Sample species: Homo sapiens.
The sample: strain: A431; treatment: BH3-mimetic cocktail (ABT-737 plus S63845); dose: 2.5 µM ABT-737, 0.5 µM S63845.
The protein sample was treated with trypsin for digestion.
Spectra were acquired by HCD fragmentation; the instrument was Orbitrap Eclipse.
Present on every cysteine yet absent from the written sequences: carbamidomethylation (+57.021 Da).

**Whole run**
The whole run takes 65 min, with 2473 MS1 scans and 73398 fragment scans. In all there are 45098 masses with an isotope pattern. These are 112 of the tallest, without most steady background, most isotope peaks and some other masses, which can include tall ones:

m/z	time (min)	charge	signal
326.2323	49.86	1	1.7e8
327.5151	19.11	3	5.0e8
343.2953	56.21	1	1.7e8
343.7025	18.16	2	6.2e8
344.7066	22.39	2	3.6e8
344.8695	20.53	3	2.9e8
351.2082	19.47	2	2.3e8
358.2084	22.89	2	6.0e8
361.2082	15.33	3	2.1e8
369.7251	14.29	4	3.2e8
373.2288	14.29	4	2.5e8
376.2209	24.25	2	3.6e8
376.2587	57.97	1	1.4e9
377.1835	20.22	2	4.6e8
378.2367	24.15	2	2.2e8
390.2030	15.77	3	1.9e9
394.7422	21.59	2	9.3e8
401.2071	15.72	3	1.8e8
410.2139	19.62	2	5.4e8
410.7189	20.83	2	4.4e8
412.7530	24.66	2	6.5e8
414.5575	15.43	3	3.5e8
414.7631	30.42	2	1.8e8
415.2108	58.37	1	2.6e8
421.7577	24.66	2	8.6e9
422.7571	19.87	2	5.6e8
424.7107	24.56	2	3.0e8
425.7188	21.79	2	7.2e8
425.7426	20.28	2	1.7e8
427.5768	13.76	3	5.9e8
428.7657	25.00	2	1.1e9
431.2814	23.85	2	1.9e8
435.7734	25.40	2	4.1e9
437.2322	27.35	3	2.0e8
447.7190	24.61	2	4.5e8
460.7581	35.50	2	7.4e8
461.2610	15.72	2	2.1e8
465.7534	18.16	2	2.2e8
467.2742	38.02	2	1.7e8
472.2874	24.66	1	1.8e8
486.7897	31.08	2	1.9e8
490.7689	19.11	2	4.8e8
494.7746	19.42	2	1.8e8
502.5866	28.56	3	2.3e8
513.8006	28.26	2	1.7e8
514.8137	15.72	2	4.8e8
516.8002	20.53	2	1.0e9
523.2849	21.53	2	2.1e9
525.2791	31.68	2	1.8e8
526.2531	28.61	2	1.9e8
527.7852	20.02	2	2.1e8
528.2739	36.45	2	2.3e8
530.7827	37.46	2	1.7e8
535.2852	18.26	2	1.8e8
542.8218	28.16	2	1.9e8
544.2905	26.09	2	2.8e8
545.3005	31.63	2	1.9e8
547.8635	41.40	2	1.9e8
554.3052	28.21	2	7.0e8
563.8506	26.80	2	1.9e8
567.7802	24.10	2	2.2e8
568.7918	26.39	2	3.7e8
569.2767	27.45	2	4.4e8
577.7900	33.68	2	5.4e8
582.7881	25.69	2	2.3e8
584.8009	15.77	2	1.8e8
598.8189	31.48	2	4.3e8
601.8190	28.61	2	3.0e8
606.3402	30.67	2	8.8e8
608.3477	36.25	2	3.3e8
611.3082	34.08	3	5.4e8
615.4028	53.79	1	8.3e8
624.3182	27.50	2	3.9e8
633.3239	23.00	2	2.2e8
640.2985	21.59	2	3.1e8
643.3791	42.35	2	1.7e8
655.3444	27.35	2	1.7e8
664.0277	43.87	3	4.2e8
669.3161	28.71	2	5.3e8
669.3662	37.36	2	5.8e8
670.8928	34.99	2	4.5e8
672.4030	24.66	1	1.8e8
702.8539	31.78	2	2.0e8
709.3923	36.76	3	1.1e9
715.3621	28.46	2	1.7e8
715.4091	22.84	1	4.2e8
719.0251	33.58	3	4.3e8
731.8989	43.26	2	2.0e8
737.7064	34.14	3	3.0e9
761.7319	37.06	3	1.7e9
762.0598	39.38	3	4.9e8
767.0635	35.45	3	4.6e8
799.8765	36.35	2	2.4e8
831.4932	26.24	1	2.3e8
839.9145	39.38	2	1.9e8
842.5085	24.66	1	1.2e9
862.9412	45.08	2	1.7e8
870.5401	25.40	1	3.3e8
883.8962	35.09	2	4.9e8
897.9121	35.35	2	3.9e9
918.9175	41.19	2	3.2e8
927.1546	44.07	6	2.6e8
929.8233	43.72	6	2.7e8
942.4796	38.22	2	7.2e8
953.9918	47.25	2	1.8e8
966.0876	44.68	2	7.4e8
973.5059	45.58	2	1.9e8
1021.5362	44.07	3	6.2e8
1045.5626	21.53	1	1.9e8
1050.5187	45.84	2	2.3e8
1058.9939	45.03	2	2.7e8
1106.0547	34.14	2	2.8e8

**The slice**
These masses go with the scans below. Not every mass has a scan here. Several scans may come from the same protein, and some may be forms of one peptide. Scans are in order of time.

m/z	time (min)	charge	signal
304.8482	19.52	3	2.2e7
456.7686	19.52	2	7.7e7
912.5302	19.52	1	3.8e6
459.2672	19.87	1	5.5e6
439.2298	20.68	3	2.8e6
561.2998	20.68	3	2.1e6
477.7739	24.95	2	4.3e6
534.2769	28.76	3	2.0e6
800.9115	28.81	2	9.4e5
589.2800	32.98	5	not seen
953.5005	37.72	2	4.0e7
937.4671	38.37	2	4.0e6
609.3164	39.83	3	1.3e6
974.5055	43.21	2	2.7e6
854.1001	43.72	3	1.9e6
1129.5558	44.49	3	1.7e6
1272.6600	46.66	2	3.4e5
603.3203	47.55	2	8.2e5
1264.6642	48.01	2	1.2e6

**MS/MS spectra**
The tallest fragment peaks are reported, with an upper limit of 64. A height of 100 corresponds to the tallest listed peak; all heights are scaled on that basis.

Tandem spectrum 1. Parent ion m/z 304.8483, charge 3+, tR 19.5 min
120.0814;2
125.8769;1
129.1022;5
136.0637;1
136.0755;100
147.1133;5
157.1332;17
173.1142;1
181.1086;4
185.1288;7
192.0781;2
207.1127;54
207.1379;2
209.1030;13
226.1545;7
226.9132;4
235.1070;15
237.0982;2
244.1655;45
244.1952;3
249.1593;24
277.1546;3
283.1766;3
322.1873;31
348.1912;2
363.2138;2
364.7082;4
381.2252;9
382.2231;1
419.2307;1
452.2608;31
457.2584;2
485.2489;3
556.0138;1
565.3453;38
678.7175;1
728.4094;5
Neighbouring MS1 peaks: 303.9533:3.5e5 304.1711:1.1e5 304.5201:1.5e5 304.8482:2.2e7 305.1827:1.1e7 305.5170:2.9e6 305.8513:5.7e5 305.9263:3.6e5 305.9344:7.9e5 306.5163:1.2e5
Peaks accounted for: y1 = 147.1133, y2 = 244.1655, y3 = 381.2252, y4 = 452.2608, y5 = 565.3453, y5^2+ = 283.1766, y6 = 728.4094, y6^2+ = 364.7082, b2 = 185.1288, b3 = 348.1912, y1-18 = 129.1022, y2-18 = 226.1545, y3-18 = 363.2138, a2 = 157.1332, int(AH-28) = 181.1086, int(AY-28) = 207.1127, int(AH) = 209.1030, int(AY) = 235.1070, int(YI-28) = 249.1593, int(YI) = 277.1546, int(IAH) = 322.1873, int(AYIA) = 419.2307, int(YIAH) = 485.2489, Y immonium = 136.0755
Candidate: LAYIAHPK
Assignment confidence: 99%
From: Large ribosomal subunit protein eL29 (RPL29, P47914)

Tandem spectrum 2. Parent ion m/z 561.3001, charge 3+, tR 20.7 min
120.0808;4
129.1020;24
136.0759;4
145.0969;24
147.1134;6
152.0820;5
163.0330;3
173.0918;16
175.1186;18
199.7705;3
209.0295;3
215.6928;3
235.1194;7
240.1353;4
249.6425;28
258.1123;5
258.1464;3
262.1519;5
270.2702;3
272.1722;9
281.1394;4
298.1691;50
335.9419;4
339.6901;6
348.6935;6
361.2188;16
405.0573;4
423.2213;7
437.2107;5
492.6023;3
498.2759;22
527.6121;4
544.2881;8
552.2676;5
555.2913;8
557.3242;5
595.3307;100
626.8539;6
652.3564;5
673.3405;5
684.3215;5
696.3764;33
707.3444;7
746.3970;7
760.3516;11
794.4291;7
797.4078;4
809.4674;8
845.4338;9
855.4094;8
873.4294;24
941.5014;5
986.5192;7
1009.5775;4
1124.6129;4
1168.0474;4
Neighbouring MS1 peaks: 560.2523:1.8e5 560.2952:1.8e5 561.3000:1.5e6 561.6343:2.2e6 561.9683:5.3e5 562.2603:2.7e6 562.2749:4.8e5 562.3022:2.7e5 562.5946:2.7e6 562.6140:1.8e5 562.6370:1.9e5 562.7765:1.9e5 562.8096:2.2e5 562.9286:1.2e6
Peaks accounted for: y1 = 175.1186, y2 = 262.1519, y3 = 361.2188, y4 = 498.2759, y4^2+ = 249.6425, y5 = 595.3307, y5^2+ = 298.1691, y6 = 696.3764, y6^2+ = 348.6935, y7 = 809.4674, y9 = 1009.5775, y10 = 1124.6129, y11^2+ = 626.8539, b2 = 173.0918, b7 = 760.3516, b8 = 873.4294, b9 = 986.5192, b10^2+ = 544.2881, y6-18^2+ = 339.6901, y13-18^2+ = 746.3970, b8-18 = 855.4094, a2 = 145.0969, a8 = 845.4338, prec-18^3+ = 555.2913, int(PH) = 235.1194, int(EK-18) = 240.1353, int(EK) = 258.1464
Candidate: TAQEKDSLITPHVSR
Assignment confidence: 99%
From: E3 SUMO-protein ligase RanBP2 (RANBP2, P49792) (or a close relative)

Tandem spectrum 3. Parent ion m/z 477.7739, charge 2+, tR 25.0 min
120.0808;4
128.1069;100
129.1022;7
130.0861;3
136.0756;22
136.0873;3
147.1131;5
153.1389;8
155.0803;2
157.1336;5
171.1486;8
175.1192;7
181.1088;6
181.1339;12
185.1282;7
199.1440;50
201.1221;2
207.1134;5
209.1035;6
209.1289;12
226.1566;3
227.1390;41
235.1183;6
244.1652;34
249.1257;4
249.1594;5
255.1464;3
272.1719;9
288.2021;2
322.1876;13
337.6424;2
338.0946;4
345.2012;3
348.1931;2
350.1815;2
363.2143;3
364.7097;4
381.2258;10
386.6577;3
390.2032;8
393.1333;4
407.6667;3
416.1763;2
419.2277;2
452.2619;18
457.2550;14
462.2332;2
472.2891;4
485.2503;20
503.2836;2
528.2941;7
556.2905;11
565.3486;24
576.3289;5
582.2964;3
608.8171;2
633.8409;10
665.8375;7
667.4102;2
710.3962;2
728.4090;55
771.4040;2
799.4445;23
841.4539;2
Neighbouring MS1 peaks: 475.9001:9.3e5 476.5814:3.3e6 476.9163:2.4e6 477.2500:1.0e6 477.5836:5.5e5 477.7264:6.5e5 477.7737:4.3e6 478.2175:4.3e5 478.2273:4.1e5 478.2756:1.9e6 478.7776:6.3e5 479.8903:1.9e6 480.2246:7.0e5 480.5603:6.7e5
Against scan 1, this peptide measures about 42.01 Da heavier. Recurring here: that scan's y1, y2, y3, y4, y5, y6 and y6^2+. Shifted by that mass: that scan's b2 to 227.1390, b3 to 390.2032.
Peaks accounted for: y1 = 147.1131, y2 = 244.1652, y3 = 381.2258, y4 = 452.2619, y5 = 565.3486, y6 = 728.4090, y6^2+ = 364.7097, y7 = 799.4445, b2 = 227.1390, b3 = 390.2032, b4 = 503.2836, y1-18 = 129.1022, y1-17 = 130.0861, y2-18 = 226.1566, y3-18 = 363.2143, b2-18 = 209.1289, a1 = 128.1069, a2 = 199.1440, int(IA-28) = 157.1336, int(AH-28) = 181.1088, int(IA) = 185.1282, int(AH) = 209.1035, int(HP) = 235.1183, int(IAH) = 322.1876, int(AYI) = 348.1931, int(AYIA) = 419.2277, int(YIAH) = 485.2503, Y immonium = 136.0756
Candidate: (ac)-LAYIAHPK
Assignment confidence: 80%
Other candidates: something unlisted 20%
From: Large ribosomal subunit protein eL29 (RPL29, P47914), if the peptide is right

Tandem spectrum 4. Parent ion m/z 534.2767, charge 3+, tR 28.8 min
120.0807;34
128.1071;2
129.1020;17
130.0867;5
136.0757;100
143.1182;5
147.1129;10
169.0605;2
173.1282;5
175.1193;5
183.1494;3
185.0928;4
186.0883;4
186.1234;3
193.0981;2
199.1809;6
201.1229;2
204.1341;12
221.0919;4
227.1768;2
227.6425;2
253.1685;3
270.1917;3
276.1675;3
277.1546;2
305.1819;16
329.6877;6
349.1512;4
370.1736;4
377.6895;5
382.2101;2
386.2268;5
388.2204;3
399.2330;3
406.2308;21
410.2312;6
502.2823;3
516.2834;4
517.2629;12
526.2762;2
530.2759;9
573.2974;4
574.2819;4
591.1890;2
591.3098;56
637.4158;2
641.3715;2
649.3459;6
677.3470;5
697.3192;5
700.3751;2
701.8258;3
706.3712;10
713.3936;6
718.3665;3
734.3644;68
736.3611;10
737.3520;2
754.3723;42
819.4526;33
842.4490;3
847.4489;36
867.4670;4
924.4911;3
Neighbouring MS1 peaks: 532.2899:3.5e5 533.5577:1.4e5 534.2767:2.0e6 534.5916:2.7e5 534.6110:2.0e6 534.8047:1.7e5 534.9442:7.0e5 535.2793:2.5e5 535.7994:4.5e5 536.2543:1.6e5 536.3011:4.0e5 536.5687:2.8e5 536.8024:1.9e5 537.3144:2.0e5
Peaks accounted for: y1 = 147.1129, y2 = 204.1341, y3 = 305.1819, y4 = 406.2308, y6 = 591.3098, y7 = 754.3723, y7^2+ = 377.6895, b2 = 270.1917, b3 = 399.2330, b4 = 530.2759, b5 = 677.3470, b6 = 734.3644, b7 = 847.4489, y1-18 = 129.1020, y1-17 = 130.0867, y2-18 = 186.1234, y4-18 = 388.2204, y5-17 = 517.2629, y6-18 = 573.2974, y6-17 = 574.2819, y7-18 = 736.3611, y7-17 = 737.3520, b2-17 = 253.1685, b3-17 = 382.2101, a4 = 502.2823, a5 = 649.3459, a6 = 706.3712, a7 = 819.4526, int(GQ) = 186.0883, int(YG-28) = 193.0981, int(YG) = 221.0919, int(LY) = 277.1546, int(YGQ) = 349.1512, F immonium = 120.0807, Y immonium = 136.0757
Candidate: LREMFGLYGQTTGK
Assignment confidence: 99%
From: Small COPII coat GTPase SAR1B (SAR1B, Q9Y6B6)

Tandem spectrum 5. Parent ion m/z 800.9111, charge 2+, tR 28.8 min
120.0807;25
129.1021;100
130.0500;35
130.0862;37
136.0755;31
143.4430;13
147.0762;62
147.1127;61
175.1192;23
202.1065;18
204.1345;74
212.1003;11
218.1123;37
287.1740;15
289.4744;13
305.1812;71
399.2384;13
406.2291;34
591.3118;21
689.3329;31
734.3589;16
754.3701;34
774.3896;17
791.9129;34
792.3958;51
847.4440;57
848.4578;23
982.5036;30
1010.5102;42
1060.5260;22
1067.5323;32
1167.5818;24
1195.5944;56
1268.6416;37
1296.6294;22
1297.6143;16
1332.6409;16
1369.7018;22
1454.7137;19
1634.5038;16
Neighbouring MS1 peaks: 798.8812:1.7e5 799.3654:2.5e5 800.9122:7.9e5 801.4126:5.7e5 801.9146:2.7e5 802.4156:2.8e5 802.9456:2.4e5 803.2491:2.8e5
The same neutral mass as scan 4, in a different charge state and at about the same time. Recurring here: that scan's b6, b7, y1, y2, y3, y4, y6 and y7.
Peaks accounted for: y1 = 147.1127, y2 = 204.1345, y3 = 305.1812, y4 = 406.2291, y6 = 591.3118, y7 = 754.3701, b3 = 399.2384, b6 = 734.3589, b7 = 847.4440, b8 = 1010.5102, b9 = 1067.5323, b10 = 1195.5944, b11 = 1296.6294, b13 = 1454.7137, y1-18 = 129.1021, y1-17 = 130.0862, y3-18 = 287.1740, a11 = 1268.6416, prec-18^2+ = 791.9129, prec-17^2+ = 792.3958, F immonium = 120.0807, Y immonium = 136.0755
Candidate: LREMFGLYGQTTGK
Assignment confidence: 99%
From: Small COPII coat GTPase SAR1B (SAR1B, Q9Y6B6)

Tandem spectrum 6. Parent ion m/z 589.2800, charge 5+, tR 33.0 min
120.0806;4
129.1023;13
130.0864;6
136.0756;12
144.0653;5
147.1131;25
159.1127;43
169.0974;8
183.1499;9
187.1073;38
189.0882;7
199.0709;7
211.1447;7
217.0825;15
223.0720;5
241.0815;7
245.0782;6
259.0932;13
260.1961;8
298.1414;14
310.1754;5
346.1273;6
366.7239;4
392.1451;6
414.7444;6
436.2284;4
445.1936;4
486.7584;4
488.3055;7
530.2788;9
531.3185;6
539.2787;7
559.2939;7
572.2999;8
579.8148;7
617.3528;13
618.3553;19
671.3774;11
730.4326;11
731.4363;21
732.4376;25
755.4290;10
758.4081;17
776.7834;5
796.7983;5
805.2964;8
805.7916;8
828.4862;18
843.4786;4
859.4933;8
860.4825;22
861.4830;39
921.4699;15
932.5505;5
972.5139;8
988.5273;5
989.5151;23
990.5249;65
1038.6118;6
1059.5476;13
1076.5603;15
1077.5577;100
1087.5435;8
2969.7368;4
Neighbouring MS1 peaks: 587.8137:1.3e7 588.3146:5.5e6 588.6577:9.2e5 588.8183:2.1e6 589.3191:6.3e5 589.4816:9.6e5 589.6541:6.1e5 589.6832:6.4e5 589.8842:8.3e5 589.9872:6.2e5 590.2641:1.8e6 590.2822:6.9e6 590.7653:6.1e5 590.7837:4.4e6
Peaks accounted for: y1 = 147.1131, y4 = 488.3055, y6 = 731.4363, y7 = 828.4862, y7^2+ = 414.7444, y9 = 1038.6118, b16^2+ = 805.2964, y1-18 = 129.1023, y1-17 = 130.0864, F immonium = 120.0806, b16^2+ iso1 = 805.7916
Candidate: GGSAHGDDDDDGPHFEPVVPLPDKIEVK
Assignment confidence: 60%
Other candidates: something unlisted 40%
From: E3 SUMO-protein ligase RanBP2 (RANBP2, P49792), if the peptide is right

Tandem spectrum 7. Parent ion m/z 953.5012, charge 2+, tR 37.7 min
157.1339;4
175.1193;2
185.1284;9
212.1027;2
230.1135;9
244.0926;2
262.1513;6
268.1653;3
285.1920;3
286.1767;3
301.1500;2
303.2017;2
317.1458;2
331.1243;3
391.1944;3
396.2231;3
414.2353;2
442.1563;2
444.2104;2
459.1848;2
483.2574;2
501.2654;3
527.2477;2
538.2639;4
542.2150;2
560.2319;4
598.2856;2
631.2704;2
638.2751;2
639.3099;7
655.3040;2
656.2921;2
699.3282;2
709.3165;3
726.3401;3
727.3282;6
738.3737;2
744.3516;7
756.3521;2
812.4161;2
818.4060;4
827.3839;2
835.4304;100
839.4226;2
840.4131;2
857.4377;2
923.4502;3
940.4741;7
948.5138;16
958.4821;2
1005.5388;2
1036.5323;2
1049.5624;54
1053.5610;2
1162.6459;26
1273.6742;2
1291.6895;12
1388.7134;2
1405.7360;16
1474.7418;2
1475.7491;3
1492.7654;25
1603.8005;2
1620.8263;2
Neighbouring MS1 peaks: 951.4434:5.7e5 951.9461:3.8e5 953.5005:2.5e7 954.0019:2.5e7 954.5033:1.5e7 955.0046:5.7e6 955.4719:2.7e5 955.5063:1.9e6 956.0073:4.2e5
Peaks accounted for: y1 = 175.1193, y2 = 262.1513, y3 = 391.1944, y4 = 538.2639, y5 = 639.3099, y6 = 738.3737, y7 = 835.4304, y8 = 948.5138, y9 = 1049.5624, y10 = 1162.6459, y11 = 1291.6895, y12 = 1405.7360, y13 = 1492.7654, y14 = 1620.8263, b2 = 185.1284, b3 = 286.1767, b4 = 414.2353, b5 = 501.2654, b7 = 744.3516, b8 = 857.4377, b9 = 958.4821, y7-17 = 818.4060, y11-18 = 1273.6742, y12-17 = 1388.7134, y13-18 = 1474.7418, y13-17 = 1475.7491, y14-17 = 1603.8005, b3-18 = 268.1653, b4-18 = 396.2231, b5-18 = 483.2574, b6-17 = 598.2856, b7-18 = 726.3401, b7-17 = 727.3282, b8-18 = 839.4226, b8-17 = 840.4131, b9-18 = 940.4741, b10-18 = 1053.5610, a2 = 157.1339, int(TQ-18) = 212.1027, int(TQ) = 230.1135, int(NE) = 244.0926, int(ATQ) = 301.1500, int(TQS) = 317.1458, int(SNE) = 331.1243, int(SNEI) = 444.2104, int(QSNE) = 459.1848
Candidate: LATQSNEITIPVTFESR
Assignment confidence: 99%
From: Heat shock protein beta-1 (HSPB1, P04792)

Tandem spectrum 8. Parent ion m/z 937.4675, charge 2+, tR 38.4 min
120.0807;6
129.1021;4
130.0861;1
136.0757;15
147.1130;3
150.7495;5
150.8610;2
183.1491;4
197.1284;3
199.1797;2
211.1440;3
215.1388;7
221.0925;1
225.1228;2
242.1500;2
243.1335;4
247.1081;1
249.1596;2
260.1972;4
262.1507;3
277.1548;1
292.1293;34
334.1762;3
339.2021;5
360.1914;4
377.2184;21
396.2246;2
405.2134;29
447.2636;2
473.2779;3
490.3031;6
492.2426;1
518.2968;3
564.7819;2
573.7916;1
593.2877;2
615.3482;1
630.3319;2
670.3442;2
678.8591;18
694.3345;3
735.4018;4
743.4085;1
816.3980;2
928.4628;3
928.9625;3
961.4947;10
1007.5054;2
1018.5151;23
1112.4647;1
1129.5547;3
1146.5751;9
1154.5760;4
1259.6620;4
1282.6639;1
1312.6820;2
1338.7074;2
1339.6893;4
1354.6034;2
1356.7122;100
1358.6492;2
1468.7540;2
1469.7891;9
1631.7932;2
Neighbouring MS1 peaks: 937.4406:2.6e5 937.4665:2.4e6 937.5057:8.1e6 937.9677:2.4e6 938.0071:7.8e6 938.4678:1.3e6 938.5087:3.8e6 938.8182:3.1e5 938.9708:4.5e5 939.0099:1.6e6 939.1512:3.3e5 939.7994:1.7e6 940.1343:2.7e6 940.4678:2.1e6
Peaks accounted for: y1 = 147.1130, y2 = 260.1972, y8 = 1007.5054, y9 = 1154.5760, y10 = 1282.6639, y12 = 1468.7540, y13 = 1631.7932, y13^2+ = 816.3980, b2 = 243.1335, b11 = 1354.6034, y1-18 = 129.1021, y1-17 = 130.0861, b2-18 = 225.1228, a2 = 215.1388, prec-18^2+ = 928.4628, prec-17^2+ = 928.9625, F immonium = 120.0807, Y immonium = 136.0757
Candidate: (ac)-SIYGEKFEDENFILK
Assignment confidence: 70%
Other candidates: something unlisted 30%
From: Peptidyl-prolyl cis-trans isomerase A (PPIA, P62937), if the peptide is right

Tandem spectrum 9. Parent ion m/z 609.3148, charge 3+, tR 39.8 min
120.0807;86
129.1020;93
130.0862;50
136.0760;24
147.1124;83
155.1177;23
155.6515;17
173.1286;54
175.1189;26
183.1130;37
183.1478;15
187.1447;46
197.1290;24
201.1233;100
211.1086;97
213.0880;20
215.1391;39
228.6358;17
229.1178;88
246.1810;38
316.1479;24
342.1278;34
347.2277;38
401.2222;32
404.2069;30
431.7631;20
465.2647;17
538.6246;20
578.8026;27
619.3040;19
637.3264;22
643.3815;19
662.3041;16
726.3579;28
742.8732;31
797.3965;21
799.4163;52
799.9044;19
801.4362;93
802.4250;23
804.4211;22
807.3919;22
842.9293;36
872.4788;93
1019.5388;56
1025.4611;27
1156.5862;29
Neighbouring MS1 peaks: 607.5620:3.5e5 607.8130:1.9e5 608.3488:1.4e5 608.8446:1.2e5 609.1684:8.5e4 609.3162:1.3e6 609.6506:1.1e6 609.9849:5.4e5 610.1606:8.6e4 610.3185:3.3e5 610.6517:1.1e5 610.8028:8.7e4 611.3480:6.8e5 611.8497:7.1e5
Peaks accounted for: y1 = 147.1124, y2 = 246.1810, y3 = 347.2277, y7 = 801.4362, y7^2+ = 401.2222, y8 = 872.4788, y9 = 1019.5388, y10 = 1156.5862, y10^2+ = 578.8026, y13^2+ = 742.8732, y14^2+ = 799.4163, y15^2+ = 842.9293, b2 = 229.1178, b7 = 807.3919, b7^2+ = 404.2069, b11^2+ = 619.3040, y1-18 = 129.1020, y1-17 = 130.0862, b2-18 = 211.1086, a2 = 201.1233, int(LT-28) = 187.1447, int(LT-18) = 197.1290, int(PD) = 213.0880, int(LT) = 215.1391, int(SLD) = 316.1479, int(PDE) = 342.1278, F immonium = 120.0807
Candidate: (ac)-VSLDVNHFAPDELTVK
Assignment confidence: 80%
Other candidates: something unlisted 20%
From: Heat shock protein beta-1 (HSPB1, P04792), if the peptide is right

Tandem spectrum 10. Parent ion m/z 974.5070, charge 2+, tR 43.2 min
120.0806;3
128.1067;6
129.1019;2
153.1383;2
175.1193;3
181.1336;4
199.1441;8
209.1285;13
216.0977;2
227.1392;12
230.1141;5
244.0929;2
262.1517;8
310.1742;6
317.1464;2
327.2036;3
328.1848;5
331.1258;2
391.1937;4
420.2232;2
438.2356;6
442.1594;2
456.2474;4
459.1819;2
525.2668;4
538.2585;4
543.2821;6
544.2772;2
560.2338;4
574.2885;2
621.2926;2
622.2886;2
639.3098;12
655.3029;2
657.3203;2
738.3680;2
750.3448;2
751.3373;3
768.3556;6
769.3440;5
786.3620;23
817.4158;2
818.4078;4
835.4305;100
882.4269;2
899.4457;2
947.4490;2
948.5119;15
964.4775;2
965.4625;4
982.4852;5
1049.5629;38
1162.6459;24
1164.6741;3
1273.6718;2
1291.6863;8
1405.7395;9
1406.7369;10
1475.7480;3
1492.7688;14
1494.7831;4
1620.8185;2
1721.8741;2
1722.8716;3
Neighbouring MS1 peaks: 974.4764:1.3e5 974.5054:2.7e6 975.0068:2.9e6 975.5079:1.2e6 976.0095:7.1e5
Compared with scan 7, the neutral mass is about 42.01 Da heavier. Recurring here: scan 7's y7, y8, y9, y10, y11, y12, y13 and y14. Shifted by that mass: scan 7's b2 to 227.1392, b3 to 328.1848, b4 to 456.2474, b5 to 543.2821, b7 to 786.3620.
Peaks accounted for: y1 = 175.1193, y2 = 262.1517, y3 = 391.1937, y4 = 538.2585, y5 = 639.3098, y6 = 738.3680, y7 = 835.4305, y8 = 948.5119, y9 = 1049.5629, y10 = 1162.6459, y11 = 1291.6863, y12 = 1405.7395, y13 = 1492.7688, y14 = 1620.8185, y15 = 1721.8741, b2 = 227.1392, b3 = 328.1848, b4 = 456.2474, b5 = 543.2821, b6 = 657.3203, b7 = 786.3620, b8 = 899.4457, y5-18 = 621.2926, y5-17 = 622.2886, y7-18 = 817.4158, y7-17 = 818.4078, y11-18 = 1273.6718, y13-17 = 1475.7480, b2-18 = 209.1285, b3-18 = 310.1742, b4-18 = 438.2356, b5-18 = 525.2668, b7-18 = 768.3556, b7-17 = 769.3440, b8-17 = 882.4269, b9-18 = 982.4852, a1 = 128.1067, a2 = 199.1441, int(QS) = 216.0977, int(TQ) = 230.1141, int(NE) = 244.0929, int(TQS) = 317.1464, int(SNE) = 331.1258, int(QSNE) = 459.1819, int(PVTFE) = 574.2885, F immonium = 120.0806, y12 iso1 = 1406.7369, y15 iso1 = 1722.8716
Candidate: (ac)-LATQSNEITIPVTFESR
Assignment confidence: 70%
Other candidates: something unlisted 30%
From: Heat shock protein beta-1 (HSPB1, P04792), if the peptide is right

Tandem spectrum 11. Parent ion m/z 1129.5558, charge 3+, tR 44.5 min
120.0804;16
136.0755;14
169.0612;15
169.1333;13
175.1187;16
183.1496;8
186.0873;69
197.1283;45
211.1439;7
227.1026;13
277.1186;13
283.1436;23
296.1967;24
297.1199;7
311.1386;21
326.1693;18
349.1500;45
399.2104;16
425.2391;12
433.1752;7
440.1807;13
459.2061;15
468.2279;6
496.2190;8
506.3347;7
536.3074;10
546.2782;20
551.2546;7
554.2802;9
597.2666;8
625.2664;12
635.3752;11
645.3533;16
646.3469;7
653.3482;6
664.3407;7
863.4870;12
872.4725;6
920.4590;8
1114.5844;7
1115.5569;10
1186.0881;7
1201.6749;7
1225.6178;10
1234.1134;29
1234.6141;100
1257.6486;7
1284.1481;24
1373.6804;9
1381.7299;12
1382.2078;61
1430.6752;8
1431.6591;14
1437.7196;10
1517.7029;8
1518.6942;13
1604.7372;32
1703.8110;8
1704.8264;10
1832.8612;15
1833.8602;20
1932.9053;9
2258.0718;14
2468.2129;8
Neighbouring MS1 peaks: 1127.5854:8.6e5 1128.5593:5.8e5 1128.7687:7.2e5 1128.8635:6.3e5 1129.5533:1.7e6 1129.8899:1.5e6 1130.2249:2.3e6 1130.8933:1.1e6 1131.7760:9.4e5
Peaks accounted for: y1 = 175.1187, y3 = 399.2104, y4 = 546.2782, y5 = 645.3533, y7 = 872.4725, y9 = 1115.5569, y12 = 1430.6752, y13 = 1517.7029, y14 = 1604.7372, y15 = 1703.8110, y16 = 1832.8612, y22^2+ = 1234.1134, y25^2+ = 1381.7299, b2 = 186.0873, b3 = 349.1500, b4 = 496.2190, b5 = 625.2664, b8 = 920.4590, y22-17^2+ = 1225.6178, b2-17 = 169.0612, b13-18 = 1437.7196, a4 = 468.2279, a5 = 597.2666, int(PVV) = 296.1967, int(EPV) = 326.1693, int(EPVV) = 425.2391, int(YFE) = 440.1807, int(PVVPL) = 506.3347, int(PLPDL) = 536.3074, int(PDLVE) = 554.2802, int(PLPDLV) = 635.3752, int(PDLVEV) = 653.3482, F immonium = 120.0804, Y immonium = 136.0755, y13 iso1 = 1518.6942, y15 iso1 = 1704.8264, y16 iso1 = 1833.8602
Candidate: GQYFEPVVPLPDLVEVSSGEENEQVVFSHR
Assignment confidence: 99%
From: E3 SUMO-protein ligase RanBP2 (RANBP2, P49792) (or a close relative)

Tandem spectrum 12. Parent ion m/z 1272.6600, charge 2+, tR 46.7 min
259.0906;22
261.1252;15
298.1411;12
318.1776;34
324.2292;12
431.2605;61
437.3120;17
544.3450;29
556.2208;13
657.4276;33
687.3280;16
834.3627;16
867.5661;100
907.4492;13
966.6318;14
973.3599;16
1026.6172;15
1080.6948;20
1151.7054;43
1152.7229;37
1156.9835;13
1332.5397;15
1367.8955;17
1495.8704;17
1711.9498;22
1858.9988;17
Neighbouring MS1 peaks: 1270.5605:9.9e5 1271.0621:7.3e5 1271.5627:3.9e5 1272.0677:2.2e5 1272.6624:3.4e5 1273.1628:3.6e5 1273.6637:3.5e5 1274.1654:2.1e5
Peaks accounted for: y3 = 318.1776, y4 = 431.2605, y5 = 544.3450, y6 = 657.4276, y8 = 867.5661, y9 = 966.6318, y11 = 1151.7054, b2 = 259.0906, b6 = 687.3280, b7 = 834.3627, b5-18 = 556.2208, int(LM(ox)) = 261.1252, int(PIL) = 324.2292, int(PILI) = 437.3120
Candidate: EELDSLM(ox)TDETIANVPILILGNK
Assignment confidence: 99%
From: Small COPII coat GTPase SAR1B (SAR1B, Q9Y6B6)

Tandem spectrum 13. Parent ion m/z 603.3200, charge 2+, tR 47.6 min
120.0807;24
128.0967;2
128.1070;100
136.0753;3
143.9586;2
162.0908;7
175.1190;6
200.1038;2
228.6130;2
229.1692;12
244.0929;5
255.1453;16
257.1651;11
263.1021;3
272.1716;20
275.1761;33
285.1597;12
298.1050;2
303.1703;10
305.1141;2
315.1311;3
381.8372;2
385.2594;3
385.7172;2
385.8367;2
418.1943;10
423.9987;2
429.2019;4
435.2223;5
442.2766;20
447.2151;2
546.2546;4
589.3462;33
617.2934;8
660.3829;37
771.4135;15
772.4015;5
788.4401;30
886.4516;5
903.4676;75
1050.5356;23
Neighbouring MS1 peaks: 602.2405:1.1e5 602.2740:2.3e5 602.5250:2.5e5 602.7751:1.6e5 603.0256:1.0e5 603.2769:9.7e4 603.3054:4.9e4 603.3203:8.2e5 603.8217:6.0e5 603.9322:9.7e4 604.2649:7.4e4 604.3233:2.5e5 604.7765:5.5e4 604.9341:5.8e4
Peaks accounted for: y1 = 175.1190, y2 = 272.1716, y3 = 385.2594, y4 = 442.2766, y5 = 589.3462, y6 = 660.3829, y7 = 788.4401, y8 = 903.4676, y9 = 1050.5356, b2 = 303.1703, b3 = 418.1943, b4 = 546.2546, b5 = 617.2934, y2-17 = 255.1453, y7-17 = 771.4135, b2-18 = 285.1597, a1 = 128.1070, a2 = 275.1761, int(QA) = 200.1038, int(DQ) = 244.0929, int(FD) = 263.1021, int(DQA) = 315.1311, F immonium = 120.0807
Candidate: (ac)-LFDQAFGLPR
Assignment confidence: 85%
Other candidates: something unlisted 15%
From: Heat shock protein beta-1 (HSPB1, P04792)

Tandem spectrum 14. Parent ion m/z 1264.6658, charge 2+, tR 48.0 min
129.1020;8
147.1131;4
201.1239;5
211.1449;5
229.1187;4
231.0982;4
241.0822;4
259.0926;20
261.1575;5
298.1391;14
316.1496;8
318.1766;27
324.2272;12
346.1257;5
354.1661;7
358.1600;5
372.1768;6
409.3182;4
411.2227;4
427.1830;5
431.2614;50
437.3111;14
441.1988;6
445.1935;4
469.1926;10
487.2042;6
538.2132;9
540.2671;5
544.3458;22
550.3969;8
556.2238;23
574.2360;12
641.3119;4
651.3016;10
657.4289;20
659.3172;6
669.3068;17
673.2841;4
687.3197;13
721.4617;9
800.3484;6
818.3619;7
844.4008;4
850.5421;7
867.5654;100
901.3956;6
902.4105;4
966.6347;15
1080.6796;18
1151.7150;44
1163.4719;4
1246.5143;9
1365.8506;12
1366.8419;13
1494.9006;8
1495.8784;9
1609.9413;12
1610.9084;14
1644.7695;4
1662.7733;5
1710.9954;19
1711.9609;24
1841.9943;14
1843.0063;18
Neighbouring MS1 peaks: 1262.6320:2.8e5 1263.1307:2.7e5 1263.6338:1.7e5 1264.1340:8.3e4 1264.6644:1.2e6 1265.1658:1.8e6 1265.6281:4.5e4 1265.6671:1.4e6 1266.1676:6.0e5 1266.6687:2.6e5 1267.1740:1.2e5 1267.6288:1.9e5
Relative to scan 12, this peptide measures about 15.99 Da lighter. Recurring here: that scan's b6, y3, y4, y5, y6, y8, y9 and y11. Shifted by that mass: that scan's b7 to 818.3619.
Peaks accounted for: y1 = 147.1131, y2 = 261.1575, y3 = 318.1766, y4 = 431.2614, y5 = 544.3458, y6 = 657.4289, y8 = 867.5654, y9 = 966.6347, y10 = 1080.6796, y11 = 1151.7150, y13 = 1365.8506, y14 = 1494.9006, y17 = 1841.9943, b2 = 259.0926, b3 = 372.1768, b4 = 487.2042, b5 = 574.2360, b6 = 687.3197, b7 = 818.3619, b10 = 1163.4719, y1-18 = 129.1020, y8-17 = 850.5421, b2-18 = 241.0822, b3-18 = 354.1661, b4-18 = 469.1926, b5-18 = 556.2238, b6-18 = 669.3068, b7-18 = 800.3484, b8-18 = 901.3956, b11-18 = 1246.5143, a2 = 231.0982, int(SL) = 201.1239, int(PI) = 211.1449, int(LD) = 229.1187, int(LDS-18) = 298.1391, int(LDS) = 316.1496, int(PIL) = 324.2272, int(TDE) = 346.1257, int(ELD) = 358.1600, int(PILI) = 437.3111, int(ELDS) = 445.1935, int(PILIL) = 550.3969, y17 iso1 = 1843.0063
Candidate: EELDSLMTDETIANVPILILGNK
Assignment confidence: 99%
From: Small COPII coat GTPase SAR1B (SAR1B, Q9Y6B6)

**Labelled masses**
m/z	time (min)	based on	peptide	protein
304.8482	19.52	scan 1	LAYIAHPK	RPL29
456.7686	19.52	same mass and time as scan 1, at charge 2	LAYIAHPK	RPL29
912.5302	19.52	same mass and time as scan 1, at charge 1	LAYIAHPK	RPL29
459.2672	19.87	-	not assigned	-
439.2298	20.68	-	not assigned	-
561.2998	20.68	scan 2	TAQEKDSLITPHVSR	RANBP2 (or a close relative)
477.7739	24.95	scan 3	(ac)-LAYIAHPK (uncertain)	RPL29, if the peptide is right
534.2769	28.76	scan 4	LREMFGLYGQTTGK	SAR1B
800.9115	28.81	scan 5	LREMFGLYGQTTGK	SAR1B
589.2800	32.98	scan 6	GGSAHGDDDDDGPHFEPVVPLPDKIEVK (uncertain)	RANBP2, if the peptide is right
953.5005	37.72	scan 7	LATQSNEITIPVTFESR	HSPB1
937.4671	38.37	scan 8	(ac)-SIYGEKFEDENFILK (uncertain)	PPIA, if the peptide is right
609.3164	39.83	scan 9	(ac)-VSLDVNHFAPDELTVK (uncertain)	HSPB1, if the peptide is right
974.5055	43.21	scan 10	(ac)-LATQSNEITIPVTFESR (uncertain)	HSPB1, if the peptide is right
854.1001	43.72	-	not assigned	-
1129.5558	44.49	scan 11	GQYFEPVVPLPDLVEVSSGEENEQVVFSHR	RANBP2 (or a close relative)
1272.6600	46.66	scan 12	EELDSLM(ox)TDETIANVPILILGNK	SAR1B
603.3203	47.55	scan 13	(ac)-LFDQAFGLPR	HSPB1
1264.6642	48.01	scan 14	EELDSLMTDETIANVPILILGNK	SAR1B

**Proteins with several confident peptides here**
- Scans 2 and 11: 2 peptides of E3 SUMO-protein ligase RanBP2 (RANBP2, P49792). These scans cover residues 2307-2336 and 2441-2455 of its 3224 residues. Each could also come from a close relative. Scan 6 may belong here too.
- Scans 4, 5, 12 and 14: 2 peptides of Small COPII coat GTPase SAR1B (SAR1B, Q9Y6B6). These scans cover residues 113-135 and 147-160 of its 198 residues.
- Scans 7 and 13: 2 peptides of Heat shock protein beta-1 (HSPB1, P04792). These scans cover residues 28-37 and 172-188 of its 205 residues. Scans 9 and 10 may belong here too.